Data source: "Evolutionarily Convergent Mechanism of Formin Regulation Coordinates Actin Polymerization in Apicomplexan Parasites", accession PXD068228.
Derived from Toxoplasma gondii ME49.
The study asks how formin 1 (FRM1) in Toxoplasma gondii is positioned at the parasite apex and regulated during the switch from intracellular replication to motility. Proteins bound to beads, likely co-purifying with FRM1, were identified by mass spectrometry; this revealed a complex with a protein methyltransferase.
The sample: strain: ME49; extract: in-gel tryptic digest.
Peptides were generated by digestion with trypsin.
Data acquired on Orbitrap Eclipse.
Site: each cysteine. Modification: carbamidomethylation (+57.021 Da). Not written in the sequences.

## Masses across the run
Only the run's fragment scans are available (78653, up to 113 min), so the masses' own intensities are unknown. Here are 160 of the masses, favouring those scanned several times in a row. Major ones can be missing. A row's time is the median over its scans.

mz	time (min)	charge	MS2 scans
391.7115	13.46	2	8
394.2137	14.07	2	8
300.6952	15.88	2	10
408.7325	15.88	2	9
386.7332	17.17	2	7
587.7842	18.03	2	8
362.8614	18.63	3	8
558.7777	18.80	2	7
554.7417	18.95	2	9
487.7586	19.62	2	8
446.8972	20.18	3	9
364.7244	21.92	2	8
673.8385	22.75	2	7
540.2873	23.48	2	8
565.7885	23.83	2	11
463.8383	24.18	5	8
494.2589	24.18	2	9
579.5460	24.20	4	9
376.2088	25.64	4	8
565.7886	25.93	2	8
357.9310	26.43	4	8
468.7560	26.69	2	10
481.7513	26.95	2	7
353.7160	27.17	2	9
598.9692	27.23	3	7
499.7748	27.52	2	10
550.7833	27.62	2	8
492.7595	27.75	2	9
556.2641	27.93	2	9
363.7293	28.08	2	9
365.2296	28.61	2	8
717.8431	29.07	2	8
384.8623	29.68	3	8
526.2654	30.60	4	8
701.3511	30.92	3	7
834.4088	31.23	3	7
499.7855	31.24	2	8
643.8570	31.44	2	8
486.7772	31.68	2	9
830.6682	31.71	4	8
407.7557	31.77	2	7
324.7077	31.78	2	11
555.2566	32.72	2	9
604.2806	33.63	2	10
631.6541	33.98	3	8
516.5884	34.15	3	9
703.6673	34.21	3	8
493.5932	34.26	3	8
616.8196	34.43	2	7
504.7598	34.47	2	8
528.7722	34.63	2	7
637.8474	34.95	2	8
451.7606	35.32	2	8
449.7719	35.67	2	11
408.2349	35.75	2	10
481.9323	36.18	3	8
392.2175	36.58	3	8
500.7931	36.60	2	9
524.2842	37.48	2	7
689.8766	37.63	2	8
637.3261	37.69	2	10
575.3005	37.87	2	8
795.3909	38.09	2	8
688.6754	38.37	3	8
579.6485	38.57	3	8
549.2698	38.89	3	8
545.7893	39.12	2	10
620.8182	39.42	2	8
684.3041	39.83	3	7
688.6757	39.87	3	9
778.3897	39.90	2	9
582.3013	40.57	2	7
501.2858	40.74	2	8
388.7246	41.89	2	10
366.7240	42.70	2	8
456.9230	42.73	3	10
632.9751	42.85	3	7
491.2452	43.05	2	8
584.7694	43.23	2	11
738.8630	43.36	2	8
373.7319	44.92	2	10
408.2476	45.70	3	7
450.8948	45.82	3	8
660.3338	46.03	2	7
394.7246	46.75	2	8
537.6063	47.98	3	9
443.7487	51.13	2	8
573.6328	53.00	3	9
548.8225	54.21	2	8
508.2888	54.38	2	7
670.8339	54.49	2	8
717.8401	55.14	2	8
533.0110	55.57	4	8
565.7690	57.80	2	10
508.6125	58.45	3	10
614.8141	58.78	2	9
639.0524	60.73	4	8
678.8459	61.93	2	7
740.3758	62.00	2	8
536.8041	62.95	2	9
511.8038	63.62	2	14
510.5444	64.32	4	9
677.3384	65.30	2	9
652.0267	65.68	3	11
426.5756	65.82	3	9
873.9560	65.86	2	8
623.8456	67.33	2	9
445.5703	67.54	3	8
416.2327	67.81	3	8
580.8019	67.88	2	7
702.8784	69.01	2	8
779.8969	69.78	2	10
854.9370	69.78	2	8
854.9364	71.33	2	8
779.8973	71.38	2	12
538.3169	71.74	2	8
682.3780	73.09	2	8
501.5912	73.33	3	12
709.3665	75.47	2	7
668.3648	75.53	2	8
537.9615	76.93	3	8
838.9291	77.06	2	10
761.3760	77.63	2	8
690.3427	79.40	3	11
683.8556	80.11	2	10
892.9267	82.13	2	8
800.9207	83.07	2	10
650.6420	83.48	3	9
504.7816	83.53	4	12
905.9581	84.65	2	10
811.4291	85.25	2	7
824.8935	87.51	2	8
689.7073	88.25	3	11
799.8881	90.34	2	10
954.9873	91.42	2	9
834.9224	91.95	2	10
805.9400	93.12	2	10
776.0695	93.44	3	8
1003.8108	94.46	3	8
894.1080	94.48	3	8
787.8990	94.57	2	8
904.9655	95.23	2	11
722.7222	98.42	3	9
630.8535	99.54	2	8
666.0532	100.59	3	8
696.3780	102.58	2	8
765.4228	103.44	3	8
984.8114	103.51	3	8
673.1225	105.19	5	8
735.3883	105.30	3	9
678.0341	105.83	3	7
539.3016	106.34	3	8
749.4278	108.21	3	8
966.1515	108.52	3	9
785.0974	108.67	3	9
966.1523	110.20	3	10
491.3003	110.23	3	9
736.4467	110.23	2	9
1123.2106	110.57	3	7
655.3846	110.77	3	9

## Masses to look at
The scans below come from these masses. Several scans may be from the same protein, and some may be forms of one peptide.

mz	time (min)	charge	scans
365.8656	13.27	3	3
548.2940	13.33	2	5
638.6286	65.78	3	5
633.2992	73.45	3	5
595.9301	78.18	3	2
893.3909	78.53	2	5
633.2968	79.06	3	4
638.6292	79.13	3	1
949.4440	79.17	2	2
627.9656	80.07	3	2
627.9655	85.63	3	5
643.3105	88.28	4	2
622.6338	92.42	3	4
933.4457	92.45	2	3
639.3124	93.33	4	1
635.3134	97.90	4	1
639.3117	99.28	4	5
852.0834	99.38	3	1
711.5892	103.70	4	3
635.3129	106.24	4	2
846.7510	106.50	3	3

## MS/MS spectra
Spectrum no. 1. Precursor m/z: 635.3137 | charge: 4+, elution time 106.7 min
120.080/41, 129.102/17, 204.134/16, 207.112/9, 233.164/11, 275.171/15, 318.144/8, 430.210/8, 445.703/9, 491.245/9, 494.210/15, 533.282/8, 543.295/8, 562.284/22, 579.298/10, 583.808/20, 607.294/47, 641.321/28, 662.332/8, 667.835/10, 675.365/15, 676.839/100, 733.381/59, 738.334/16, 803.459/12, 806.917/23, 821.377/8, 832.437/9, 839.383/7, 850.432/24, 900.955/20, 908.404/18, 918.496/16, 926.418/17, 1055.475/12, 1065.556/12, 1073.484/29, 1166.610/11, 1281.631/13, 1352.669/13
Peptide: KSM[Oxidation]MIMTSFIADTFDKIASEAGK, about even, 60% or KSMM[Oxidation]IMTSFIADTFDKIASEAGK, about even, 40%
Positional isomers that this scan does not fully resolve.
From: Histone H2B (TGME49_305160, A0A125YHE2)
Peak assignments (top candidate): imm F = 120.080, y1-H2O = 129.102, y2 = 204.134, y3 = 275.171, b4-CH4SO = 430.210, y5 = 491.245, b4 = 494.210, y10²⁺ = 533.282, b5-CH4SO = 543.295, y6 = 562.284, a5 = 579.298, y11²⁺ = 583.808, b5 = 607.294, y12²⁺ = 641.321, y13-H2O²⁺ = 667.835, y7 = 675.365, y13²⁺ = 676.839, y14²⁺ = 733.381, b6 = 738.334, y8 = 803.459, y15²⁺ = 806.917, b7-H2O = 821.377, b7 = 839.383, y16²⁺ = 850.432, y17²⁺ = 900.955, b8-H2O = 908.404, y9 = 918.496, b8 = 926.418, b9-H2O = 1055.475, y10 = 1065.556, b9 = 1073.484, y11 = 1166.610, y12 = 1281.631, y13 = 1352.669

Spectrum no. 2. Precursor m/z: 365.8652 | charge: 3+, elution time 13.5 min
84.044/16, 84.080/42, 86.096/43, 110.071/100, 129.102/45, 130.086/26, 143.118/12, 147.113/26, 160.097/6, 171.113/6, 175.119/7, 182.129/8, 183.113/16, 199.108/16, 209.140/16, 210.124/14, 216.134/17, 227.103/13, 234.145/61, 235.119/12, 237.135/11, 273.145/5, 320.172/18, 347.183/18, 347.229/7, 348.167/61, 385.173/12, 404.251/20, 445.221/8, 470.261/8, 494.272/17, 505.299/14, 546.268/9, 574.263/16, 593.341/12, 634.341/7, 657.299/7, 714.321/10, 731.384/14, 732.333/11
Peptide: QVHPETGISK, almost certain, 99%
From: Histone H2B (TGME49_305160, A0A125YHE2)
Peak assignments: imm E-H2O = 84.044, imm K-NH3 = 84.080, imm L/I = 86.096, imm H = 110.071, y1-H2O = 129.102, y1-NH3 = 130.086, internal GI-CO = 143.118, y1 = 147.113, internal GI = 171.113, internal PE-CO = 199.108, internal VH-CO = 209.140, b2-H2O = 210.124, y2-H2O = 216.134, internal PE = 227.103, y2 = 234.145, internal HP = 235.119, internal VH = 237.135, b3-H2O = 347.183, y3 = 347.229, b3-NH3 = 348.167, internal PETG = 385.173, y4 = 404.251, b4-NH3 = 445.221, y5 = 505.299, b5-NH3 = 574.263, y6 = 634.341, b7-NH3 = 732.333

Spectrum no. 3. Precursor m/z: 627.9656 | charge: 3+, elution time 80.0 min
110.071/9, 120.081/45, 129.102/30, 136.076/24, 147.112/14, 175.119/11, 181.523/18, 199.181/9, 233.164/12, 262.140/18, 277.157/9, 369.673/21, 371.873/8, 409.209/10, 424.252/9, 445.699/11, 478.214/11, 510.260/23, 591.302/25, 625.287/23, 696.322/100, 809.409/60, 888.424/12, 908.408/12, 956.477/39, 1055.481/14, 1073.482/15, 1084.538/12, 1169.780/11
Peptide: KSMMIM[Oxidation]TSFIADTFDK, almost certain, 98%
From: Histone H2B (TGME49_305160, A0A125YHE2)
Peak assignments: imm F = 120.081, y1-H2O = 129.102, y1 = 147.112, y2 = 262.140, b6²⁺ = 369.673, y3 = 409.209, b4 = 478.214, y4 = 510.260, b5 = 591.302, y5 = 625.287, y6 = 696.322, y7 = 809.409, b8-H2O = 908.408, y8 = 956.477, b9-H2O = 1055.481, b9 = 1073.482

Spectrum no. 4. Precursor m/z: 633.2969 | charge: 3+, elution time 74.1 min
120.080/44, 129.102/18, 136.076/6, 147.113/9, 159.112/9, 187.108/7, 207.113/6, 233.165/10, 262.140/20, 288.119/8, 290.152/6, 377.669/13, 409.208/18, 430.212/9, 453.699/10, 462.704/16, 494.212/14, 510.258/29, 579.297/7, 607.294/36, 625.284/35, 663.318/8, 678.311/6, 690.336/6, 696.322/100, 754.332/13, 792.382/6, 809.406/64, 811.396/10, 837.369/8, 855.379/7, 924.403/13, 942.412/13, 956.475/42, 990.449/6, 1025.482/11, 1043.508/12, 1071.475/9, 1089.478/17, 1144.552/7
Against scan 3, the neutral mass is about 15.99 Da heavier. Shared peaks include scan 3's y1, y2, y3, y4, y5, y6, y7 and y8. Moved by the same mass, divided by the ion's charge: scan 3's b4 to 494.212, b5 to 607.294, b6²⁺ to 377.669, b9 to 1089.478.
Peptide: KSM[Oxidation]MIM[Oxidation]TSFIADTFDK, about even, 60% or KSMM[Oxidation]IM[Oxidation]TSFIADTFDK, less likely, 35%
Positional isomers that this scan does not fully resolve.
From: Histone H2B (TGME49_305160, A0A125YHE2)
Peak assignments (top candidate): imm F = 120.080, y1-H2O = 129.102, y1 = 147.113, y2 = 262.140, internal ADT = 288.119, b6²⁺ = 377.669, y3 = 409.208, b4-CH4SO = 430.212, b8-H2O²⁺ = 462.704, b4 = 494.212, y4 = 510.258, a5 = 579.297, b5 = 607.294, y5 = 625.284, y6-H2O = 678.311, b6-CH4SO = 690.336, y6 = 696.322, b6 = 754.332, y7-NH3 = 792.382, y7 = 809.406, b7-H2O = 837.369, b7 = 855.379, b8-H2O = 924.403, b8 = 942.412, y8 = 956.475, b9-CH4SO = 1025.482, y9 = 1043.508, b9-H2O = 1071.475, b9 = 1089.478, y10 = 1144.552

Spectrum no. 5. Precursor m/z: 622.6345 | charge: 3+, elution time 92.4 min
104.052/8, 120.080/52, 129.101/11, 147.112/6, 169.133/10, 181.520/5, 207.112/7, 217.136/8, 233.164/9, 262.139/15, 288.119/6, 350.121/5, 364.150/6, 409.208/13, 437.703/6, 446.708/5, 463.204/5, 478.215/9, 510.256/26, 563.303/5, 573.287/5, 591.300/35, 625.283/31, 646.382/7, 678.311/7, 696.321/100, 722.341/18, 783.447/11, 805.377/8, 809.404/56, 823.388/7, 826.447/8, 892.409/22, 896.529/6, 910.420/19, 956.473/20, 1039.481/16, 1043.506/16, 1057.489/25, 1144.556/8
Relative to scan 3, the neutral mass is about 15.99 Da lighter. Recurring here: scan 3's y1, y2, y3, y4, y5, y6, y7 and y8. Moved by the same mass: that scan's b9 to 1057.489.
Peptide: KSMMIMTSFIADTFDK, almost certain, 99%
From: Histone H2B (TGME49_305160, A0A125YHE2)
Peak assignments: imm M = 104.052, imm F = 120.080, y1-H2O = 129.101, y1 = 147.112, y2 = 262.139, internal ADT = 288.119, internal SMM = 350.121, internal DTF = 364.150, y3 = 409.208, b8-H2O²⁺ = 446.708, internal SMMI = 463.204, b4 = 478.215, y4 = 510.256, a5 = 563.303, b5-H2O = 573.287, b5 = 591.300, y5 = 625.283, y6-H2O = 678.311, y6 = 696.321, b6 = 722.341, b7-H2O = 805.377, y7 = 809.404, b7 = 823.388, b8-H2O = 892.409, b8 = 910.420, y8 = 956.473, b9-H2O = 1039.481, y9 = 1043.506, b9 = 1057.489, y10 = 1144.556

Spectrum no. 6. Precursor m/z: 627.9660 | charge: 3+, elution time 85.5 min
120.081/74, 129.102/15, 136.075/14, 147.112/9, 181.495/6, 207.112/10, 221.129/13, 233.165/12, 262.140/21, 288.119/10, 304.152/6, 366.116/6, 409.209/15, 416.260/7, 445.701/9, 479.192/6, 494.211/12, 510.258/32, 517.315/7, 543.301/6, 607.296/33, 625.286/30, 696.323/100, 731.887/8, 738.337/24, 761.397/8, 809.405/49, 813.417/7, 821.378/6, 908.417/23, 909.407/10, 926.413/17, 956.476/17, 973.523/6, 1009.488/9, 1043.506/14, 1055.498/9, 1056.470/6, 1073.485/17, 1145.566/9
The same precursor as scan 3, but 6 min later. A modification may sit on another residue here, which would move the fragments between the two sites. The peaks in common include scan 3's y1, y2, y3, y4, y5, y6, y7 and y8.
Peptide: KSMM[Oxidation]IMTSFIADTFDK, about even, 50% or KSM[Oxidation]MIMTSFIADTFDK, about even, 45%
Positional isomers that this scan does not fully resolve.
From: Histone H2B (TGME49_305160, A0A125YHE2)
Peak assignments (top candidate): imm F = 120.081, y1-H2O = 129.102, y1 = 147.112, y2 = 262.140, internal ADT = 288.119, b5²⁺ = 304.152, internal SMM[Oxidation] = 366.116, y3 = 409.209, b4 = 494.211, y4 = 510.258, b5-CH4SO = 543.301, b5 = 607.296, y5 = 625.286, y6 = 696.323, b6 = 738.337, y7 = 809.405, b7-H2O = 821.378, b8 = 926.413, y8 = 956.476, b9-CH4SO = 1009.488, y9 = 1043.506, b9 = 1073.485

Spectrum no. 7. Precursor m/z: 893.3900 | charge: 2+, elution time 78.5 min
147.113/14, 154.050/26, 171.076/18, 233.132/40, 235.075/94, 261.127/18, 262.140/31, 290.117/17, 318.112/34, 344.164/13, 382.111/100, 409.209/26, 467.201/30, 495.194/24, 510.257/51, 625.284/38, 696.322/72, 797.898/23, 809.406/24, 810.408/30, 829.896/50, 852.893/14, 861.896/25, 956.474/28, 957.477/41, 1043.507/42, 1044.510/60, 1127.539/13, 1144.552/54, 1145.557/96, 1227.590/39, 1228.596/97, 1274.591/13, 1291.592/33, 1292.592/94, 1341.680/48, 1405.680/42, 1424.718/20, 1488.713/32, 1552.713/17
Compared with scan 3, this peptide measures about 96.11 Da lighter. Recurring here: scan 3's y1, y2, y3, y4, y5, y6, y7 and y8. Moved by the same mass: scan 3's b4 to 382.111 (b3 here), b5 to 495.194 (b4 here).
Peptide: SMM[Dioxidation]IM[Oxidation]TSFIADTFDK, more likely than not, 75% or SM[Dioxidation]MIM[Oxidation]TSFIADTFDK, less likely, 15%
Positional isomers that this scan does not fully resolve.
From: Histone H2B (TGME49_305160, A0A125YHE2)
Peak assignments (top candidate): y1 = 147.113, y2 = 262.140, b3 = 382.111, y3 = 409.209, a4 = 467.201, b4 = 495.194, y4 = 510.257, y5 = 625.284, y6 = 696.322, y7 = 809.406, y8 = 956.474, y9 = 1043.507, y10 = 1144.552, y11-CH4SO = 1227.590, y11 = 1291.592

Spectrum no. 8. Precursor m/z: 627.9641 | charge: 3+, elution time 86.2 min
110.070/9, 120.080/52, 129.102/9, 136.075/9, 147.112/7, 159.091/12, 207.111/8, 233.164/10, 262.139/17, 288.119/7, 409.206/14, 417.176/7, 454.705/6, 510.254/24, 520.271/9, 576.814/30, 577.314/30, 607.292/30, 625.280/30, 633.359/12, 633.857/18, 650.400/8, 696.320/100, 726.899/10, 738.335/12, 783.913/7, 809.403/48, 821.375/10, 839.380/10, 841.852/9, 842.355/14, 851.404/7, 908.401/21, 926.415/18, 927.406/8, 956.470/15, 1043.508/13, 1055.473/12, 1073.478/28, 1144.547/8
The same precursor as scan 3, but 6 min later. A modification may sit on another residue here, which would move the fragments between the two sites. Recurring here: that scan's y1, y2, y3, y4, y5, y6, y7 and y8.
Peptide: KSM[Oxidation]MIMTSFIADTFDK, about even, 50% or KSMM[Oxidation]IMTSFIADTFDK, about even, 45%
Positional isomers that this scan does not fully resolve.
From: Histone H2B (TGME49_305160, A0A125YHE2)
Peak assignments (top candidate): imm F = 120.080, y1-H2O = 129.102, y1 = 147.112, y2 = 262.139, internal ADT = 288.119, y3 = 409.206, b8-H2O²⁺ = 454.705, y4 = 510.254, b5 = 607.292, y5 = 625.280, y6 = 696.320, b6 = 738.335, y7 = 809.403, b7-H2O = 821.375, b7 = 839.380, b8-H2O = 908.401, b8 = 926.415, y8 = 956.470, y9 = 1043.508, b9-H2O = 1055.473, b9 = 1073.478, y10 = 1144.547

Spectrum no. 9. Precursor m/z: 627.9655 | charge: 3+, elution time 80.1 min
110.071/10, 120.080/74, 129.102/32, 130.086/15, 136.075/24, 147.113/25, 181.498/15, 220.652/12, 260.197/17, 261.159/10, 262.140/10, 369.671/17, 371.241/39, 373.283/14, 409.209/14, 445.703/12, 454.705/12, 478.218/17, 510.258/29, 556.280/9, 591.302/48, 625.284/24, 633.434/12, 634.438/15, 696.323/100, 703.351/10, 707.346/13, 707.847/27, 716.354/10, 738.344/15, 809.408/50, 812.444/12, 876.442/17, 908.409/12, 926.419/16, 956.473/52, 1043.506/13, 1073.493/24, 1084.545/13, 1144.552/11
The same precursor as scan 3 and at about the same time. The peaks in common include that scan's y1, y2, y3, y4, y5, y6, y7 and y8.
Peptide: KSMMIM[Oxidation]TSFIADTFDK, almost certain, 99%
From: Histone H2B (TGME49_305160, A0A125YHE2)
Peak assignments: imm F = 120.080, y1-H2O = 129.102, y1-NH3 = 130.086, y1 = 147.113, internal FI = 261.159, y2 = 262.140, b6²⁺ = 369.671, y3 = 409.209, b8-H2O²⁺ = 454.705, b4 = 478.218, y4 = 510.258, b5 = 591.302, y5 = 625.284, y6 = 696.323, b6 = 738.344, y7 = 809.408, b8-H2O = 908.409, b8 = 926.419, y8 = 956.473, y9 = 1043.506, b9 = 1073.493, y10 = 1144.552

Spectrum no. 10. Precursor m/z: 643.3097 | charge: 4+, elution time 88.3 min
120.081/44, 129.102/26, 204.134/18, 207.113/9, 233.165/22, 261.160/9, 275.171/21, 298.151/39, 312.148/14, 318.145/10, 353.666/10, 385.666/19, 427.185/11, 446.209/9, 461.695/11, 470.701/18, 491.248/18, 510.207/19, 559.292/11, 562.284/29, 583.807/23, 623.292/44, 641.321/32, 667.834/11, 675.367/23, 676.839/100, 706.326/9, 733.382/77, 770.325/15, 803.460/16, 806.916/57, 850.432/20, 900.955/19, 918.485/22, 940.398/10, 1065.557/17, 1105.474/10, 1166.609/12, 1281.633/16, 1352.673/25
Peptide: KSM[Dioxidation]MIM[Oxidation]TSFIADTFDKIASEAGK, about even, 50% or KSMM[Dioxidation]IM[Oxidation]TSFIADTFDKIASEAGK, less likely, 35%
Positional isomers that this scan does not fully resolve.
From: Histone H2B (TGME49_305160, A0A125YHE2)
Peak assignments (top candidate): imm F = 120.081, y1-H2O = 129.102, y2 = 204.134, internal FI-CO = 233.165, internal FI = 261.160, y3 = 275.171, b5²⁺ = 312.148, b6²⁺ = 385.666, b7-H2O²⁺ = 427.185, b8-H2O²⁺ = 470.701, y5 = 491.248, b4 = 510.207, y6 = 562.284, y11²⁺ = 583.807, b5 = 623.292, y12²⁺ = 641.321, y13-H2O²⁺ = 667.834, y7 = 675.367, y13²⁺ = 676.839, b6-CH4SO = 706.326, y14²⁺ = 733.382, b6 = 770.325, y8 = 803.460, y15²⁺ = 806.916, y16²⁺ = 850.432, y17²⁺ = 900.955, y9 = 918.485, b8-H2O = 940.398, y10 = 1065.557, b9 = 1105.474, y11 = 1166.609, y12 = 1281.633, y13 = 1352.673

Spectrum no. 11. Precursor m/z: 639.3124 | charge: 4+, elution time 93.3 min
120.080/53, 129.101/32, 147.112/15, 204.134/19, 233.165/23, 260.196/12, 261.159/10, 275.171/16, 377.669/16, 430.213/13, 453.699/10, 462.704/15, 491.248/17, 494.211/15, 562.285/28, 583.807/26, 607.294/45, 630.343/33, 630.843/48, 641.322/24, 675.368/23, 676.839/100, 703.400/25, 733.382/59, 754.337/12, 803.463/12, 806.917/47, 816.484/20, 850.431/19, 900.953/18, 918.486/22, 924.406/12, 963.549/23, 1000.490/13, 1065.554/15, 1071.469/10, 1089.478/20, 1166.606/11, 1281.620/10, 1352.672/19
Peptide: KSM[Oxidation]MIM[Oxidation]TSFIADTFDKIASEAGK, about even, 60% or KSMM[Oxidation]IM[Oxidation]TSFIADTFDKIASEAGK, less likely, 35%
Positional isomers that this scan does not fully resolve.
From: Histone H2B (TGME49_305160, A0A125YHE2)
Peak assignments (top candidate): imm F = 120.080, y1-H2O = 129.101, y1 = 147.112, y2 = 204.134, internal FI-CO = 233.165, internal FI = 261.159, y3 = 275.171, b6²⁺ = 377.669, b4-CH4SO = 430.213, b8-H2O²⁺ = 462.704, y5 = 491.248, b4 = 494.211, y6 = 562.285, y11²⁺ = 583.807, b5 = 607.294, y12²⁺ = 641.322, y7 = 675.368, y13²⁺ = 676.839, y14²⁺ = 733.382, b6 = 754.337, y8 = 803.463, y15²⁺ = 806.917, y16²⁺ = 850.431, y17²⁺ = 900.953, y9 = 918.486, b8-H2O = 924.406, y10 = 1065.554, b9-H2O = 1071.469, b9 = 1089.478, y11 = 1166.606, y12 = 1281.620, y13 = 1352.672

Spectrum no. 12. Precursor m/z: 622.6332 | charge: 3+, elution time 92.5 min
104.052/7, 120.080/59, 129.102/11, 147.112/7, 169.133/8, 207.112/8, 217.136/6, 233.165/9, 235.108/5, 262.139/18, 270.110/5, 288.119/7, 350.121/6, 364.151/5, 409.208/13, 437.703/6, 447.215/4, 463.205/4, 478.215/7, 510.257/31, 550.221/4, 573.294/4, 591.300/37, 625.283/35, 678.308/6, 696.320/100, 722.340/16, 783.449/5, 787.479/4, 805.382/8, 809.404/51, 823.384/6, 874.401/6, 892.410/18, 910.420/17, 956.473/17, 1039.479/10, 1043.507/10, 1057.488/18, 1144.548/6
The same precursor as scan 5 and at about the same time. Recurring here: scan 5's y3, y4, y5, y6, y7, y8, y9 and y10.
Peptide: KSMMIMTSFIADTFDK, almost certain, 99%
From: Histone H2B (TGME49_305160, A0A125YHE2)
Peak assignments: imm M = 104.052, imm F = 120.080, y1-H2O = 129.102, y1 = 147.112, internal SF-CO = 207.112, internal SF = 235.108, y2 = 262.139, internal ADT-H2O = 270.110, internal ADT = 288.119, internal SMM = 350.121, internal DTF = 364.151, y3 = 409.208, internal SMMI = 463.205, b4 = 478.215, y4 = 510.257, b5-H2O = 573.294, b5 = 591.300, y5 = 625.283, y6-H2O = 678.308, y6 = 696.320, b6 = 722.340, b7-H2O = 805.382, y7 = 809.404, b7 = 823.384, b8-H2O = 892.410, b8 = 910.420, y8 = 956.473, b9-H2O = 1039.479, y9 = 1043.507, b9 = 1057.488, y10 = 1144.548

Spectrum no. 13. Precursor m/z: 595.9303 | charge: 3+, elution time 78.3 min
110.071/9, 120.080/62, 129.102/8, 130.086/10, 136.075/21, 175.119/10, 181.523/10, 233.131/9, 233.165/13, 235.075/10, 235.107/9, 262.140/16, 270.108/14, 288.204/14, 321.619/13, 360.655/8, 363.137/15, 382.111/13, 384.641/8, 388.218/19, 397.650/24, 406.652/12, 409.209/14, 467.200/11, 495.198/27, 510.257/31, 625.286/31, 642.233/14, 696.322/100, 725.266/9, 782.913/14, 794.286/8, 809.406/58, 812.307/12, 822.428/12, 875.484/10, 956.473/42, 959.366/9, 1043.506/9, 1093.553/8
Against scan 9, this peptide measures about 96.11 Da lighter. The peaks in common include that scan's y2, y3, y4, y5, y6, y7, y8 and y9. Moved by the same mass: that scan's b4 to 382.111 (b3 here), b5 to 495.198 (b4 here), b6 to 642.233 (b5 here).
Peptide: SMM[Dioxidation]IM[Oxidation]TSFIADTFDK, about even, 60% or SM[Dioxidation]MIM[Oxidation]TSFIADTFDK, less likely, 30%
Positional isomers that this scan does not fully resolve.
From: Histone H2B (TGME49_305160, A0A125YHE2)
Peak assignments (top candidate): imm F = 120.080, y1-H2O = 129.102, y1-NH3 = 130.086, internal SF = 235.107, y2 = 262.140, b3 = 382.111, y3 = 409.209, a4 = 467.200, b4 = 495.198, y4 = 510.257, y5 = 625.286, b5 = 642.233, y6 = 696.322, b6-H2O = 725.266, y7 = 809.406, b7-H2O = 812.307, y8 = 956.473, b8-H2O = 959.366, y9 = 1043.506

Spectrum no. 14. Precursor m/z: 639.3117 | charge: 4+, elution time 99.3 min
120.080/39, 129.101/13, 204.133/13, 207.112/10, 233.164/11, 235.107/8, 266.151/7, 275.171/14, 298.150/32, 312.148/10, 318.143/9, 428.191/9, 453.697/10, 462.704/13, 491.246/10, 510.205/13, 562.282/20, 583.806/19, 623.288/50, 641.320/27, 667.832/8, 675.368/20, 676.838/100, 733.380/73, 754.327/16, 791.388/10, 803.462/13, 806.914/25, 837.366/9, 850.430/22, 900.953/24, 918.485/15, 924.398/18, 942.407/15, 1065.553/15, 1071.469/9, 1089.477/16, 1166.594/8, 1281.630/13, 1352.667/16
Peptide: KSM[Oxidation]M[Oxidation]IMTSFIADTFDKIASEAGK, almost certain, 99%
From: Histone H2B (TGME49_305160, A0A125YHE2)
Peak assignments: imm F = 120.080, y1-H2O = 129.101, y2 = 204.133, internal SF-CO = 207.112, internal SF = 235.107, y3 = 275.171, b5²⁺ = 312.148, b7²⁺ = 428.191, b8-H2O²⁺ = 462.704, y5 = 491.246, b4 = 510.205, y6 = 562.282, y11²⁺ = 583.806, b5 = 623.288, y12²⁺ = 641.320, y13-H2O²⁺ = 667.832, y7 = 675.368, y13²⁺ = 676.838, y14²⁺ = 733.380, b6 = 754.327, y8 = 803.462, y15²⁺ = 806.914, b7-H2O = 837.366, y16²⁺ = 850.430, y17²⁺ = 900.953, y9 = 918.485, b8-H2O = 924.398, b8 = 942.407, y10 = 1065.553, b9-H2O = 1071.469, b9 = 1089.477, y11 = 1166.594, y12 = 1281.630, y13 = 1352.667

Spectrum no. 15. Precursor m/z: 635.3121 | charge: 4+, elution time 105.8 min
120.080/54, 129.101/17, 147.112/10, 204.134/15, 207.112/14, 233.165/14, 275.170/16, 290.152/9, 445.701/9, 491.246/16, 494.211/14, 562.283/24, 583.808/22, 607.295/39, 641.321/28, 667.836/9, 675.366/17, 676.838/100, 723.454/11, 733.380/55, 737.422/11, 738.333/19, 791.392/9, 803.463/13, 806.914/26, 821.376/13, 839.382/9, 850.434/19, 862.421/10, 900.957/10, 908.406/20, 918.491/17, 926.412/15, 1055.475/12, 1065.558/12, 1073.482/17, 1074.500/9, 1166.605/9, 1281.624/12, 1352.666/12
Relative to scan 14, the neutral mass is about 16.00 Da lighter. Recurring here: that scan's y12, y12²⁺, y13, y13²⁺, y14²⁺, y15²⁺, y16²⁺ and y17²⁺. Shifted by that mass: that scan's b4 to 494.211, b5 to 607.295, b6 to 738.333, b8 to 926.412, b9 to 1073.482.
Peptide: KSM[Oxidation]MIMTSFIADTFDKIASEAGK, about even, 60% or KSMM[Oxidation]IMTSFIADTFDKIASEAGK, about even, 40%
Positional isomers that this scan does not fully resolve.
From: Histone H2B (TGME49_305160, A0A125YHE2)
Peak assignments (top candidate): imm F = 120.080, y1-H2O = 129.101, y1 = 147.112, y2 = 204.134, y3 = 275.170, y5 = 491.246, b4 = 494.211, y6 = 562.283, y11²⁺ = 583.808, b5 = 607.295, y12²⁺ = 641.321, y13-H2O²⁺ = 667.836, y7 = 675.366, y13²⁺ = 676.838, y14²⁺ = 733.380, b6 = 738.333, y8 = 803.463, y15²⁺ = 806.914, b7-H2O = 821.376, b7 = 839.382, y16²⁺ = 850.434, b8-CH4SO = 862.421, y17²⁺ = 900.957, b8-H2O = 908.406, y9 = 918.491, b8 = 926.412, b9-H2O = 1055.475, y10 = 1065.558, b9 = 1073.482, y11 = 1166.605, y12 = 1281.624, y13 = 1352.666

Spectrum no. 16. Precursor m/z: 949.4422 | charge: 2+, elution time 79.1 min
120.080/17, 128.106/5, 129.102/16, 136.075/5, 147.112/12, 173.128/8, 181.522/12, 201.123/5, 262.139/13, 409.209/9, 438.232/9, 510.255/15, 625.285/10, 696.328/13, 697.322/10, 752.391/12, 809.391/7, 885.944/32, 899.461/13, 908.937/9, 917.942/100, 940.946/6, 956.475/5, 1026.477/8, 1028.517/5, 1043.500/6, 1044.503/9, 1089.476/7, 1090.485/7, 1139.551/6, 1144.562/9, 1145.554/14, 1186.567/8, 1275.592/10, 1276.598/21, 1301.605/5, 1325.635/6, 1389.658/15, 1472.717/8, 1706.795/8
Compared with scan 3, this peptide measures about 15.99 Da heavier. Recurring here: scan 3's y1, y2, y3, y4, y5, y6, y7 and y8. Moved by the same mass: that scan's b9 to 1089.476.
Peptide: KSM[Oxidation]M[Oxidation]IMTSFIADTFDK, highly likely, 90%
From: Histone H2B (TGME49_305160, A0A125YHE2)
Peak assignments: imm F = 120.080, y1-H2O = 129.102, y1 = 147.112, y2 = 262.139, y3 = 409.209, y4 = 510.255, y5 = 625.285, y6 = 696.328, y7 = 809.391, p-NH3²⁺ = 940.946, y8 = 956.475, y9-NH3 = 1026.477, y9 = 1043.500, b9 = 1089.476, b9 M+1 = 1090.485, y10 = 1144.562, y11 = 1275.592

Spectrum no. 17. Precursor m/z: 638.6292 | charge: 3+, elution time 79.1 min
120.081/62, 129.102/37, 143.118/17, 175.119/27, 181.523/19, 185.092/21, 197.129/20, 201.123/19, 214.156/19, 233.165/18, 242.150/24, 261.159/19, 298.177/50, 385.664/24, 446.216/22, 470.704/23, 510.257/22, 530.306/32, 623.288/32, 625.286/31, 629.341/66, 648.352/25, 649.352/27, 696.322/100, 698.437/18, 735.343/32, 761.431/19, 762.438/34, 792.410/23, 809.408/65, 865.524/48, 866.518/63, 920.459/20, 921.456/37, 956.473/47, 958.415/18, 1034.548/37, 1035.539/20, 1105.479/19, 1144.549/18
Peptide: KSMM[Dioxidation]IM[Oxidation]TSFIADTFDK, less likely, 20% or KSM[Dioxidation]MIM[Oxidation]TSFIADTFDK, less likely, 20% or anything else, about even, 60%
Positional isomers that this scan does not fully resolve.
From: Histone H2B (TGME49_305160, A0A125YHE2), if the peptide is right
Peak assignments (top candidate): imm F = 120.081, y1-H2O = 129.102, b6²⁺ = 385.664, b8-H2O²⁺ = 470.704, y4 = 510.257, b5 = 623.288, y5 = 625.286, y6 = 696.322, y7 = 809.408, y8 = 956.473, b8 = 958.415, b9 = 1105.479, y10 = 1144.549

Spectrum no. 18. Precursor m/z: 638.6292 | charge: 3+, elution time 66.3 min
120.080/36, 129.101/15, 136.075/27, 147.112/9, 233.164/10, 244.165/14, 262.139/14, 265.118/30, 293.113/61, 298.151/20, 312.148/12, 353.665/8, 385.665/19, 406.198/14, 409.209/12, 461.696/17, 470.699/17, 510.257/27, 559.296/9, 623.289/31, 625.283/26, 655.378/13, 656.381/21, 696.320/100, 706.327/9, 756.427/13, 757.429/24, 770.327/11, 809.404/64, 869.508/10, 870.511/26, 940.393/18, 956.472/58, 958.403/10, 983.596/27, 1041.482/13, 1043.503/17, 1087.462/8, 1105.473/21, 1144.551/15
Peptide: KSMM[Dioxidation]IM[Oxidation]TSFIADTFDK, about even, 45% or KSM[Dioxidation]MIM[Oxidation]TSFIADTFDK, about even, 40%
Positional isomers that this scan does not fully resolve.
From: Histone H2B (TGME49_305160, A0A125YHE2)
Peak assignments (top candidate): imm F = 120.080, y1-H2O = 129.101, y1 = 147.112, y2 = 262.139, b5²⁺ = 312.148, b6²⁺ = 385.665, y3 = 409.209, b8-H2O²⁺ = 470.699, y4 = 510.257, b5 = 623.289, y5 = 625.283, y6 = 696.320, b6-CH4SO = 706.327, b6 = 770.327, y7 = 809.404, b8-H2O = 940.393, y8 = 956.472, b8 = 958.403, y9 = 1043.503, b9-H2O = 1087.462, b9 = 1105.473, y10 = 1144.551

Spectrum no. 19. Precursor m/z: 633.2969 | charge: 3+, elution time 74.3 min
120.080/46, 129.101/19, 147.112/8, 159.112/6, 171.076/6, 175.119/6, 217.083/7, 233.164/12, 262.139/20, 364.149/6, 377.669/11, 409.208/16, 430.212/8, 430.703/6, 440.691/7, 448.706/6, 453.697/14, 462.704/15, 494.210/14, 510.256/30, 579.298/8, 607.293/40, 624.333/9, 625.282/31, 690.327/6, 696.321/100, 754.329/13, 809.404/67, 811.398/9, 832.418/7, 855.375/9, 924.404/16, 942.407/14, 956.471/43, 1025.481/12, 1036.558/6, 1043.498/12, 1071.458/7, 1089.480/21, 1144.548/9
The same neutral mass as scan 16, in a different charge state, but 5 min earlier. A modification may sit on another residue here, which would move the fragments between the two sites. Recurring here: that scan's y3, y4, y5, y6, y7, y8, y9 and y10.
Peptide: KSM[Oxidation]MIM[Oxidation]TSFIADTFDK, about even, 60% or KSMM[Oxidation]IM[Oxidation]TSFIADTFDK, less likely, 35%
Positional isomers that this scan does not fully resolve.
From: Histone H2B (TGME49_305160, A0A125YHE2)
Peak assignments (top candidate): imm F = 120.080, y1-H2O = 129.101, y1 = 147.112, internal DT = 217.083, y2 = 262.139, internal DTF = 364.149, b6²⁺ = 377.669, y3 = 409.208, b4-CH4SO = 430.212, b8-H2O²⁺ = 462.704, b4 = 494.210, y4 = 510.256, a5 = 579.298, b5 = 607.293, y5 = 625.282, b6-CH4SO = 690.327, y6 = 696.321, b6 = 754.329, y7 = 809.404, b7 = 855.375, b8-H2O = 924.404, b8 = 942.407, y8 = 956.471, b9-CH4SO = 1025.481, y9 = 1043.498, b9-H2O = 1071.458, b9 = 1089.480, y10 = 1144.548

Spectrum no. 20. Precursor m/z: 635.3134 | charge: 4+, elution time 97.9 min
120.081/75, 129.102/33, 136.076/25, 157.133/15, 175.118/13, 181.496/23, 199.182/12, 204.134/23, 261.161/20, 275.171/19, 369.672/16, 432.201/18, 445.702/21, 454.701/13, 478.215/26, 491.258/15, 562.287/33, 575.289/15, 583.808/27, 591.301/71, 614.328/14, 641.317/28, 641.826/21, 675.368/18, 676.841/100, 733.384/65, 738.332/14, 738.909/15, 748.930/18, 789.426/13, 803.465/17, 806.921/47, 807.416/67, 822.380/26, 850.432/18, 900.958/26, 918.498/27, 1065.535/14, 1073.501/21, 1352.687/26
Compared with scan 14, this peptide measures about 15.99 Da lighter. Recurring here: scan 14's y11²⁺, y12²⁺, y13, y13²⁺, y14²⁺, y15²⁺, y16²⁺ and y17²⁺. Shifted by that mass: scan 14's b6 to 738.332, b9 to 1073.501.
Peptide: KSMMIM[Oxidation]TSFIADTFDKIASEAGK, almost certain, 99%
From: Histone H2B (TGME49_305160, A0A125YHE2)
Peak assignments: imm F = 120.081, y1-H2O = 129.102, y2 = 204.134, internal FI = 261.161, y3 = 275.171, b6²⁺ = 369.672, b8-H2O²⁺ = 454.701, b4 = 478.215, y6 = 562.287, y11-NH3²⁺ = 575.289, y11²⁺ = 583.808, b5 = 591.301, y12²⁺ = 641.317, y7 = 675.368, y13²⁺ = 676.841, y14²⁺ = 733.384, b6 = 738.332, y8 = 803.465, y15²⁺ = 806.921, y15²⁺ M+1 = 807.416, y16²⁺ = 850.432, y17²⁺ = 900.958, y9 = 918.498, b9 = 1073.501, y13 = 1352.687

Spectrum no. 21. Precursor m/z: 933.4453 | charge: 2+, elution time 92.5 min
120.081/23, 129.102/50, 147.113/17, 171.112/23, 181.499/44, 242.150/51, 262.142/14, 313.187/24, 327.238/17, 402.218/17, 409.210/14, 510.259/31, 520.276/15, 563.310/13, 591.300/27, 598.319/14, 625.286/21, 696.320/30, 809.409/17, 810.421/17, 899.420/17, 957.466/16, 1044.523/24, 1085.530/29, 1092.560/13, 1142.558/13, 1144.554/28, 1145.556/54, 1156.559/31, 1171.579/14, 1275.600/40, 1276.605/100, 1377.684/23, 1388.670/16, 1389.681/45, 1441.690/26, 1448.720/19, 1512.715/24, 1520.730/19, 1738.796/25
The same neutral mass as scan 12, at another charge and at about the same time. The peaks in common include that scan's y1, y2, y3, y4, y5, y6, y7 and y10.
Peptide: KSMMIMTSFIADTFDK, almost certain, 99%
From: Histone H2B (TGME49_305160, A0A125YHE2)
Peak assignments: imm F = 120.081, y1-H2O = 129.102, y1 = 147.113, y2 = 262.142, y3 = 409.210, y4 = 510.259, a5 = 563.310, b5 = 591.300, y5 = 625.286, y6 = 696.320, y7 = 809.409, y10 = 1144.554, y11 = 1275.600, y12 = 1388.670

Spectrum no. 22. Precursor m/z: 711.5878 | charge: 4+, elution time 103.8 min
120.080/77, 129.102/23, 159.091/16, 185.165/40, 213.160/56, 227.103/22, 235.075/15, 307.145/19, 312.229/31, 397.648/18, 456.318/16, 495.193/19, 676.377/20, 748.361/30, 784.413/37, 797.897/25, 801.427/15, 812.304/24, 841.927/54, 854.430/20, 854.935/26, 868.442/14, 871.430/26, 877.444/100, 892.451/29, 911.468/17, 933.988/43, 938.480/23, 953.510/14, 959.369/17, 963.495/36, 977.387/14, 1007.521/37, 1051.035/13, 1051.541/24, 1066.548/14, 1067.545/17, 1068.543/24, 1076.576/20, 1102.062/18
Peptide: SMM[Dioxidation]IM[Oxidation]TSFIADTFDKIASEAGKLCK, about even, 50% or SM[Dioxidation]MIM[Oxidation]TSFIADTFDKIASEAGKLCK, less likely, 30% or SM[Dioxidation]M[Oxidation]IMTSFIADTFDKIASEAGKLCK, less likely, 5%
Positional isomers that this scan does not fully resolve.
From: Histone H2B (TGME49_305160, A0A125YHE2)
Peak assignments (top candidate): imm F = 120.080, y1-H2O = 129.102, y2 = 307.145, b4 = 495.193, y6 = 676.377, y14²⁺ = 784.413, b7-H2O = 812.304, y15²⁺ = 841.927, y16-H2O²⁺ = 868.442, y16²⁺ = 877.444, y8 = 892.451, y17²⁺ = 933.988, b8-H2O = 959.369, y9 = 963.495, b8 = 977.387, y18²⁺ = 1007.521, y19²⁺ = 1051.035, y19²⁺ M+1 = 1051.541, y10 = 1076.576

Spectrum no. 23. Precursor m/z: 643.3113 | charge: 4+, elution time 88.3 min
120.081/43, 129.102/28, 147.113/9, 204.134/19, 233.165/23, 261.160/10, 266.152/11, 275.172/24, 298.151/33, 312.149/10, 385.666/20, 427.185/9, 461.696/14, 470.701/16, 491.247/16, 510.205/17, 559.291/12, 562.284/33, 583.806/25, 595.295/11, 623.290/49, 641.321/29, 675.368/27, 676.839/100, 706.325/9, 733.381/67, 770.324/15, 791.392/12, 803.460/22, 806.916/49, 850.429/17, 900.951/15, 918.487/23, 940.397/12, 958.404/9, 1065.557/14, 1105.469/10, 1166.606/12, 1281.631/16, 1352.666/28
Compared with scan 14, the neutral mass is about 16.00 Da heavier. The peaks in common include that scan's y12, y12²⁺, y13, y13²⁺, y14²⁺, y15²⁺, y16²⁺ and y17²⁺. Moved by the same mass: scan 14's b6 to 770.324, b8 to 958.404, b9 to 1105.469.
Peptide: KSM[Dioxidation]MIM[Oxidation]TSFIADTFDKIASEAGK, about even, 55% or KSMM[Dioxidation]IM[Oxidation]TSFIADTFDKIASEAGK, less likely, 35%
Positional isomers that this scan does not fully resolve.
From: Histone H2B (TGME49_305160, A0A125YHE2)
Peak assignments (top candidate): imm F = 120.081, y1-H2O = 129.102, y1 = 147.113, y2 = 204.134, internal FI-CO = 233.165, internal FI = 261.160, y3 = 275.172, b5²⁺ = 312.149, b6²⁺ = 385.666, b7-H2O²⁺ = 427.185, b8-H2O²⁺ = 470.701, y5 = 491.247, b4 = 510.205, y6 = 562.284, y11²⁺ = 583.806, a5 = 595.295, b5 = 623.290, y12²⁺ = 641.321, y7 = 675.368, y13²⁺ = 676.839, b6-CH4SO = 706.325, y14²⁺ = 733.381, b6 = 770.324, y8 = 803.460, y15²⁺ = 806.916, y16²⁺ = 850.429, y17²⁺ = 900.951, y9 = 918.487, b8-H2O = 940.397, b8 = 958.404, y10 = 1065.557, b9 = 1105.469, y11 = 1166.606, y12 = 1281.631, y13 = 1352.666

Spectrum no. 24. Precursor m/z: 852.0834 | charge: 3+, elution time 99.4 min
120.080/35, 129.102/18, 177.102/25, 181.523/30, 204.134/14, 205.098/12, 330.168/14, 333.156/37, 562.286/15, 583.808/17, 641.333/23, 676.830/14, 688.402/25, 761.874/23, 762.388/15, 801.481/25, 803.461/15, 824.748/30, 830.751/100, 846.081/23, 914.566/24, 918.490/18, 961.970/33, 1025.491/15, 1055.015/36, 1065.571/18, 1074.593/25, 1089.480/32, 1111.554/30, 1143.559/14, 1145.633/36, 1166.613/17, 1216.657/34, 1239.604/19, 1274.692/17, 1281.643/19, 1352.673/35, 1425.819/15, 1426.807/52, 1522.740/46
Peptide: KSMM[Oxidation]IM[Oxidation]TSFIADTFDKIASEAGK, less likely, 30% or KSM[Oxidation]MIM[Oxidation]TSFIADTFDKIASEAGK, less likely, 30% or KSM[Oxidation]M[Oxidation]IMTSFIADTFDKIASEAGK, less likely, 25%
Positional isomers that this scan does not fully resolve.
From: Histone H2B (TGME49_305160, A0A125YHE2)
Peak assignments (top candidate): imm F = 120.080, y1-H2O = 129.102, y2 = 204.134, y6 = 562.286, y11²⁺ = 583.808, y13²⁺ = 676.830, y8 = 803.461, p-CH4SO³⁺ = 830.751, p-H2O³⁺ = 846.081, y9 = 918.490, y10 = 1065.571, b9 = 1089.480, y11 = 1166.613, y12 = 1281.643, y13 = 1352.673

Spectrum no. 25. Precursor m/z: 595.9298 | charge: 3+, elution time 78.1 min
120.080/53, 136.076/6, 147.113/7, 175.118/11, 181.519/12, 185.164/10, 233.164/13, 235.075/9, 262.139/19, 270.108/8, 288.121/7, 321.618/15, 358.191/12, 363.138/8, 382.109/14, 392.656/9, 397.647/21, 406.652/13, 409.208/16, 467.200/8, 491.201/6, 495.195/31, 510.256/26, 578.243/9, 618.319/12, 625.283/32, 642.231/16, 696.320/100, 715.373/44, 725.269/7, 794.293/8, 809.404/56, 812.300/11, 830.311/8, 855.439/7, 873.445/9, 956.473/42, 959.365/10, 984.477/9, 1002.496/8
Against scan 9, the neutral mass is about 96.11 Da lighter. Recurring here: that scan's y1, y2, y3, y4, y5, y6, y7 and y8. Moved by the same mass: scan 9's b4 to 382.109 (b3 here), b5 to 495.195 (b4 here), b6 to 642.231 (b5 here), b8 to 830.311 (b7 here).
Peptide: SMM[Dioxidation]IM[Oxidation]TSFIADTFDK, about even, 60% or SM[Dioxidation]MIM[Oxidation]TSFIADTFDK, less likely, 25%
Positional isomers that this scan does not fully resolve.
From: Histone H2B (TGME49_305160, A0A125YHE2)
Peak assignments (top candidate): imm F = 120.080, y1 = 147.113, y2 = 262.139, internal ADT-H2O = 270.108, internal ADT = 288.121, b3 = 382.109, y3 = 409.208, a4 = 467.200, b4 = 495.195, y4 = 510.256, y5 = 625.283, b5 = 642.231, y6 = 696.320, b6-H2O = 725.269, y7 = 809.404, b7-H2O = 812.300, b7 = 830.311, y8 = 956.473, b8-H2O = 959.365

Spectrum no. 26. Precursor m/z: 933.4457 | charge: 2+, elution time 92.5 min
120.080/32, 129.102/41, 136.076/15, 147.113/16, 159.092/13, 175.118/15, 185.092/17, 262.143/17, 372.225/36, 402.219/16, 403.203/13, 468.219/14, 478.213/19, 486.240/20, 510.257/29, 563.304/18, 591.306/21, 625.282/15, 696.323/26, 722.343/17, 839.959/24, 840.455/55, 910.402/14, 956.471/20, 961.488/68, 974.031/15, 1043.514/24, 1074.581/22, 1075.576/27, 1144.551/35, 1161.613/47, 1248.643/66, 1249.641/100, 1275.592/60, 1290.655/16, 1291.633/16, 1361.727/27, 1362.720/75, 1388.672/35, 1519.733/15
The same precursor as scan 21 and at about the same time. Shared peaks include scan 21's y1, y2, y4, y5, y6, y10, y11 and y12.
Peptide: KSMMIMTSFIADTFDK, almost certain, 99%
From: Histone H2B (TGME49_305160, A0A125YHE2)
Peak assignments: imm F = 120.080, y1-H2O = 129.102, y1 = 147.113, y2 = 262.143, b4 = 478.213, y4 = 510.257, a5 = 563.304, b5 = 591.306, y5 = 625.282, y6 = 696.323, b6 = 722.343, b8 = 910.402, y8 = 956.471, y9 = 1043.514, y10 = 1144.551, y11 = 1275.592, y12 = 1388.672, y13 = 1519.733

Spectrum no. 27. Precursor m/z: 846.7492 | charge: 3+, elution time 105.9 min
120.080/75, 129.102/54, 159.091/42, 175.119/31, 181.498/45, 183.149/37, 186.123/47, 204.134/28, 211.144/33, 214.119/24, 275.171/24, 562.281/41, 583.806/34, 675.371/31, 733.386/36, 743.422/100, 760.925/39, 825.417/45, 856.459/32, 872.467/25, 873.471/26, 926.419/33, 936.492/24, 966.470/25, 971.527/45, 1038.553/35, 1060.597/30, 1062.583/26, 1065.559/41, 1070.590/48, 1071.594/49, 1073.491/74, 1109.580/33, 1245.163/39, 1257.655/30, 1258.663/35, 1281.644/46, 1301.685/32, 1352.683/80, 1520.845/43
Peptide: KSMM[Oxidation]IMTSFIADTFDKIASEAGK, about even, 50% or KSM[Oxidation]MIMTSFIADTFDKIASEAGK, about even, 40% or KSMMIM[Oxidation]TSFIADTFDKIASEAGK, less likely, 10%
Positional isomers that this scan does not fully resolve.
From: Histone H2B (TGME49_305160, A0A125YHE2)
Peak assignments (top candidate): imm F = 120.080, y1-H2O = 129.102, y2-H2O = 186.123, y2 = 204.134, y3 = 275.171, y6 = 562.281, y11²⁺ = 583.806, y7 = 675.371, y14²⁺ = 733.386, p-CH4SO³⁺ = 825.417, b8 = 926.419, y18²⁺ = 966.470, y10 = 1065.559, b9 = 1073.491, y12 = 1281.644, y13 = 1352.683

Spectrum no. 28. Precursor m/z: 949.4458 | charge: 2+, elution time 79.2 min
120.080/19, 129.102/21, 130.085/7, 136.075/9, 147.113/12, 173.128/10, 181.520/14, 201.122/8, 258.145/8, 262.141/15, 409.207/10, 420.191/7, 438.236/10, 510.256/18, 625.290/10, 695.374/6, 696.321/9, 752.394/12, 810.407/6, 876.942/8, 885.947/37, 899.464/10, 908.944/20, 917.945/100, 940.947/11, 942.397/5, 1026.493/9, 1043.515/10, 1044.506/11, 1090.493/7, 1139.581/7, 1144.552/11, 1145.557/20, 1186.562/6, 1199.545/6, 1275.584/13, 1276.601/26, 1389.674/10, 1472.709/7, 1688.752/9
Same precursor as scan 16 and at about the same time. The peaks in common include that scan's y2, y3, y4, y5, y6, y9, y10 and y11.
Peptide: KSM[Oxidation]M[Oxidation]IMTSFIADTFDK, highly likely, 85% or KSMM[Oxidation]IM[Oxidation]TSFIADTFDK, less likely, 5%
Positional isomers that this scan does not fully resolve.
From: Histone H2B (TGME49_305160, A0A125YHE2)
Peak assignments (top candidate): imm F = 120.080, y1-H2O = 129.102, y1-NH3 = 130.085, y1 = 147.113, y2 = 262.141, y3 = 409.207, y4 = 510.256, y5 = 625.290, y6 = 696.321, b8 = 942.397, y9-NH3 = 1026.493, y9 = 1043.515, y10 = 1144.552, y11 = 1275.584

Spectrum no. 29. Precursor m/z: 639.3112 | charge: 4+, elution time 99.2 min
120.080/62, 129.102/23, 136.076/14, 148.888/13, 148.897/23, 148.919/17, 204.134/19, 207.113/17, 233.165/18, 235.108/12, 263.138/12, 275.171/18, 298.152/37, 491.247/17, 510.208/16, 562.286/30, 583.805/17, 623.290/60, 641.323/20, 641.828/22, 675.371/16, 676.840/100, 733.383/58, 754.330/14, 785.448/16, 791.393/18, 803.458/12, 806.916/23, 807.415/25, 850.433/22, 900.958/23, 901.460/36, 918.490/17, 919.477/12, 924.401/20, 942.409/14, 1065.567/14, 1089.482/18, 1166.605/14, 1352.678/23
The same precursor as scan 14 and at about the same time. The peaks in common include that scan's y11²⁺, y12²⁺, y13, y13²⁺, y14²⁺, y15²⁺, y16²⁺ and y17²⁺.
Peptide: KSM[Oxidation]M[Oxidation]IMTSFIADTFDKIASEAGK, almost certain, 98%
From: Histone H2B (TGME49_305160, A0A125YHE2)
Peak assignments: imm F = 120.080, y1-H2O = 129.102, y2 = 204.134, internal SF-CO = 207.113, internal SF = 235.108, y3 = 275.171, y5 = 491.247, b4 = 510.208, y6 = 562.286, y11²⁺ = 583.805, b5 = 623.290, y12²⁺ = 641.323, y12²⁺ M+1 = 641.828, y7 = 675.371, y13²⁺ = 676.840, y14²⁺ = 733.383, b6 = 754.330, y8-H2O = 785.448, y8 = 803.458, y15²⁺ = 806.916, y15²⁺ M+1 = 807.415, y16²⁺ = 850.433, y17²⁺ = 900.958, y9-NH3 = 901.460, y9 = 918.490, b8-H2O = 924.401, b8 = 942.409, y10 = 1065.567, b9 = 1089.482, y11 = 1166.605, y13 = 1352.678

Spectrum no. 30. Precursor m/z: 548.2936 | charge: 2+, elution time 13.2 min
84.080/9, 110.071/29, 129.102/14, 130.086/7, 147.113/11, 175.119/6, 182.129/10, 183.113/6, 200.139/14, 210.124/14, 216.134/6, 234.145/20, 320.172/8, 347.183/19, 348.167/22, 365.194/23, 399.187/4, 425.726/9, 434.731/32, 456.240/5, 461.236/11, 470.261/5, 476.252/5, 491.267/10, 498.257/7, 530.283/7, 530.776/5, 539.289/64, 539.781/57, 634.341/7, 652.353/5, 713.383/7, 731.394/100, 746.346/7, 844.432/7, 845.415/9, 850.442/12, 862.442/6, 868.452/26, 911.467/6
Same neutral mass as scan 2, in a different charge state and at about the same time. The peaks in common include scan 2's y1, y2 and y6.
Peptide: QVHPETGISK, almost certain, 99%
From: Histone H2B (TGME49_305160, A0A125YHE2)
Peak assignments: imm K-NH3 = 84.080, imm H = 110.071, y1-H2O = 129.102, y1-NH3 = 130.086, y1 = 147.113, a2 = 200.139, b2-H2O = 210.124, y2-H2O = 216.134, y2 = 234.145, b3-H2O = 347.183, b3-NH3 = 348.167, b3 = 365.194, y8-H2O²⁺ = 425.726, y8²⁺ = 434.731, internal PETGI = 498.257, p-H2O²⁺ = 539.289, p-NH3²⁺ = 539.781, y6 = 634.341, y7-H2O = 713.383, y7 = 731.394, b8-H2O = 844.432, b8-NH3 = 845.415, y8-H2O = 850.442, b8 = 862.442, y8 = 868.452

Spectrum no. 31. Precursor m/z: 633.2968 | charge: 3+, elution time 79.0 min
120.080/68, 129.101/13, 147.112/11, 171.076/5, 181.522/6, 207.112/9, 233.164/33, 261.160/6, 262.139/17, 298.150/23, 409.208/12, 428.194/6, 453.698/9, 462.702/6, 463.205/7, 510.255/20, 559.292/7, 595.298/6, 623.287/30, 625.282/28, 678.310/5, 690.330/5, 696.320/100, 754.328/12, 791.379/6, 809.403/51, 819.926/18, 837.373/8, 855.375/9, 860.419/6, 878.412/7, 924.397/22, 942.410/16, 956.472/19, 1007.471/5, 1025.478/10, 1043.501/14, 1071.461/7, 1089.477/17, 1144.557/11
Same neutral mass as scan 16, at another charge and at about the same time. Recurring here: that scan's y3, y4, y5, y6, y7, y8, y9 and y10.
Peptide: KSM[Oxidation]M[Oxidation]IMTSFIADTFDK, highly likely, 95%
From: Histone H2B (TGME49_305160, A0A125YHE2)
Peak assignments: imm F = 120.080, y1-H2O = 129.101, y1 = 147.112, internal FI-CO = 233.164, internal FI = 261.160, y2 = 262.139, y3 = 409.208, b7²⁺ = 428.194, b8-H2O²⁺ = 462.702, b8-H2O²⁺ M+1 = 463.205, y4 = 510.255, b5-CH4SO = 559.292, b5 = 623.287, y5 = 625.282, y6-H2O = 678.310, b6-CH4SO = 690.330, y6 = 696.320, b6 = 754.328, b7-CH4SO = 791.379, y7 = 809.403, b7-H2O = 837.373, b7 = 855.375, b8-CH4SO = 878.412, b8-H2O = 924.397, b8 = 942.410, y8 = 956.472, b9-CH4SO = 1025.478, y9 = 1043.501, b9-H2O = 1071.461, b9 = 1089.477, y10 = 1144.557

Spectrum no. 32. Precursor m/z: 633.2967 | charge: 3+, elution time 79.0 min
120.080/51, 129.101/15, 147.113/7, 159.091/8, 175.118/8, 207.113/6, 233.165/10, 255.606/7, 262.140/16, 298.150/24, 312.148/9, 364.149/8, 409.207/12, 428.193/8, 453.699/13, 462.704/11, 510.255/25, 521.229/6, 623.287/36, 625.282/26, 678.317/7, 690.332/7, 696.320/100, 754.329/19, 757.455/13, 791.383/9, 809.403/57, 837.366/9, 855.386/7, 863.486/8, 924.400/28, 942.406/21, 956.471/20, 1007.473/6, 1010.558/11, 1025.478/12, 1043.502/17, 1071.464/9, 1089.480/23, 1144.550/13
The same precursor as scan 31 and at about the same time. The peaks in common include scan 31's y3, y4, y5, y6, y7, y8, y9 and y10.
Peptide: KSM[Oxidation]M[Oxidation]IMTSFIADTFDK, almost certain, 99%
From: Histone H2B (TGME49_305160, A0A125YHE2)
Peak assignments: imm F = 120.080, y1-H2O = 129.101, y1 = 147.113, b4²⁺ = 255.606, y2 = 262.140, b5²⁺ = 312.148, internal DTF = 364.149, y3 = 409.207, b7²⁺ = 428.193, b8-H2O²⁺ = 462.704, y4 = 510.255, b5 = 623.287, y5 = 625.282, b6-CH4SO = 690.332, y6 = 696.320, b6 = 754.329, b7-CH4SO = 791.383, y7 = 809.403, b7-H2O = 837.366, b8-H2O = 924.400, b8 = 942.406, y8 = 956.471, b9-CH4SO = 1025.478, y9 = 1043.502, b9-H2O = 1071.464, b9 = 1089.480, y10 = 1144.550

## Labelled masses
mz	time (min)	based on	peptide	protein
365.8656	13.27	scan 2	QVHPETGISK	Histone H2B (A0A125YHE2)
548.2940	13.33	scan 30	QVHPETGISK	Histone H2B (A0A125YHE2)
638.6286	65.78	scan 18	KSMM[Dioxidation]IM[Oxidation]TSFIADTFDK (site uncertain)	Histone H2B (A0A125YHE2)
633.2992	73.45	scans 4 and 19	KSM[Oxidation]MIM[Oxidation]TSFIADTFDK (site uncertain)	Histone H2B (A0A125YHE2)
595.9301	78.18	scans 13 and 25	SMM[Dioxidation]IM[Oxidation]TSFIADTFDK (site uncertain)	Histone H2B (A0A125YHE2)
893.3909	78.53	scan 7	SMM[Dioxidation]IM[Oxidation]TSFIADTFDK (site uncertain)	Histone H2B (A0A125YHE2)
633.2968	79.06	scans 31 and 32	KSM[Oxidation]M[Oxidation]IMTSFIADTFDK	Histone H2B (A0A125YHE2)
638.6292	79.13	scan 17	KSMM[Dioxidation]IM[Oxidation]TSFIADTFDK (only a guess)	Histone H2B (A0A125YHE2), if the peptide is right
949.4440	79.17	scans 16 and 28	KSM[Oxidation]M[Oxidation]IMTSFIADTFDK	Histone H2B (A0A125YHE2)
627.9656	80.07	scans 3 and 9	KSMMIM[Oxidation]TSFIADTFDK	Histone H2B (A0A125YHE2)
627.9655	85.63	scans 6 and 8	KSM[Oxidation]MIMTSFIADTFDK (site uncertain)	Histone H2B (A0A125YHE2)
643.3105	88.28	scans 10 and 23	KSM[Dioxidation]MIM[Oxidation]TSFIADTFDKIASEAGK (site uncertain)	Histone H2B (A0A125YHE2)
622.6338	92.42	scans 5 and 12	KSMMIMTSFIADTFDK	Histone H2B (A0A125YHE2)
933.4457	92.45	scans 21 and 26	KSMMIMTSFIADTFDK	Histone H2B (A0A125YHE2)
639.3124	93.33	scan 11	KSM[Oxidation]MIM[Oxidation]TSFIADTFDKIASEAGK (site uncertain)	Histone H2B (A0A125YHE2)
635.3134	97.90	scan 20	KSMMIM[Oxidation]TSFIADTFDKIASEAGK	Histone H2B (A0A125YHE2)
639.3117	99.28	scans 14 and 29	KSM[Oxidation]M[Oxidation]IMTSFIADTFDKIASEAGK	Histone H2B (A0A125YHE2)
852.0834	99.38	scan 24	KSMM[Oxidation]IM[Oxidation]TSFIADTFDKIASEAGK (site uncertain)	Histone H2B (A0A125YHE2)
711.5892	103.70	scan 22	SMM[Dioxidation]IM[Oxidation]TSFIADTFDKIASEAGKLCK (site uncertain)	Histone H2B (A0A125YHE2)
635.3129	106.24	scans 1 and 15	KSM[Oxidation]MIMTSFIADTFDKIASEAGK (site uncertain)	Histone H2B (A0A125YHE2)
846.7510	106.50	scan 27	KSMM[Oxidation]IMTSFIADTFDKIASEAGK (site uncertain)	Histone H2B (A0A125YHE2)

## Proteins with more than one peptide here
- Scans 1, 2, 3, 4, 5, 6, 7, 8, 9, 10, 11, 12, 13, 14, 15, 16, 18, 19, 20, 21, 22, 23, 24, 25, 26, 27, 28, 29, 30, 31 and 32: 5 peptides of Histone H2B (TGME49_305160, A0A125YHE2). These scans cover residues 39-74 of its 116 residues. Scan 17 may belong here too.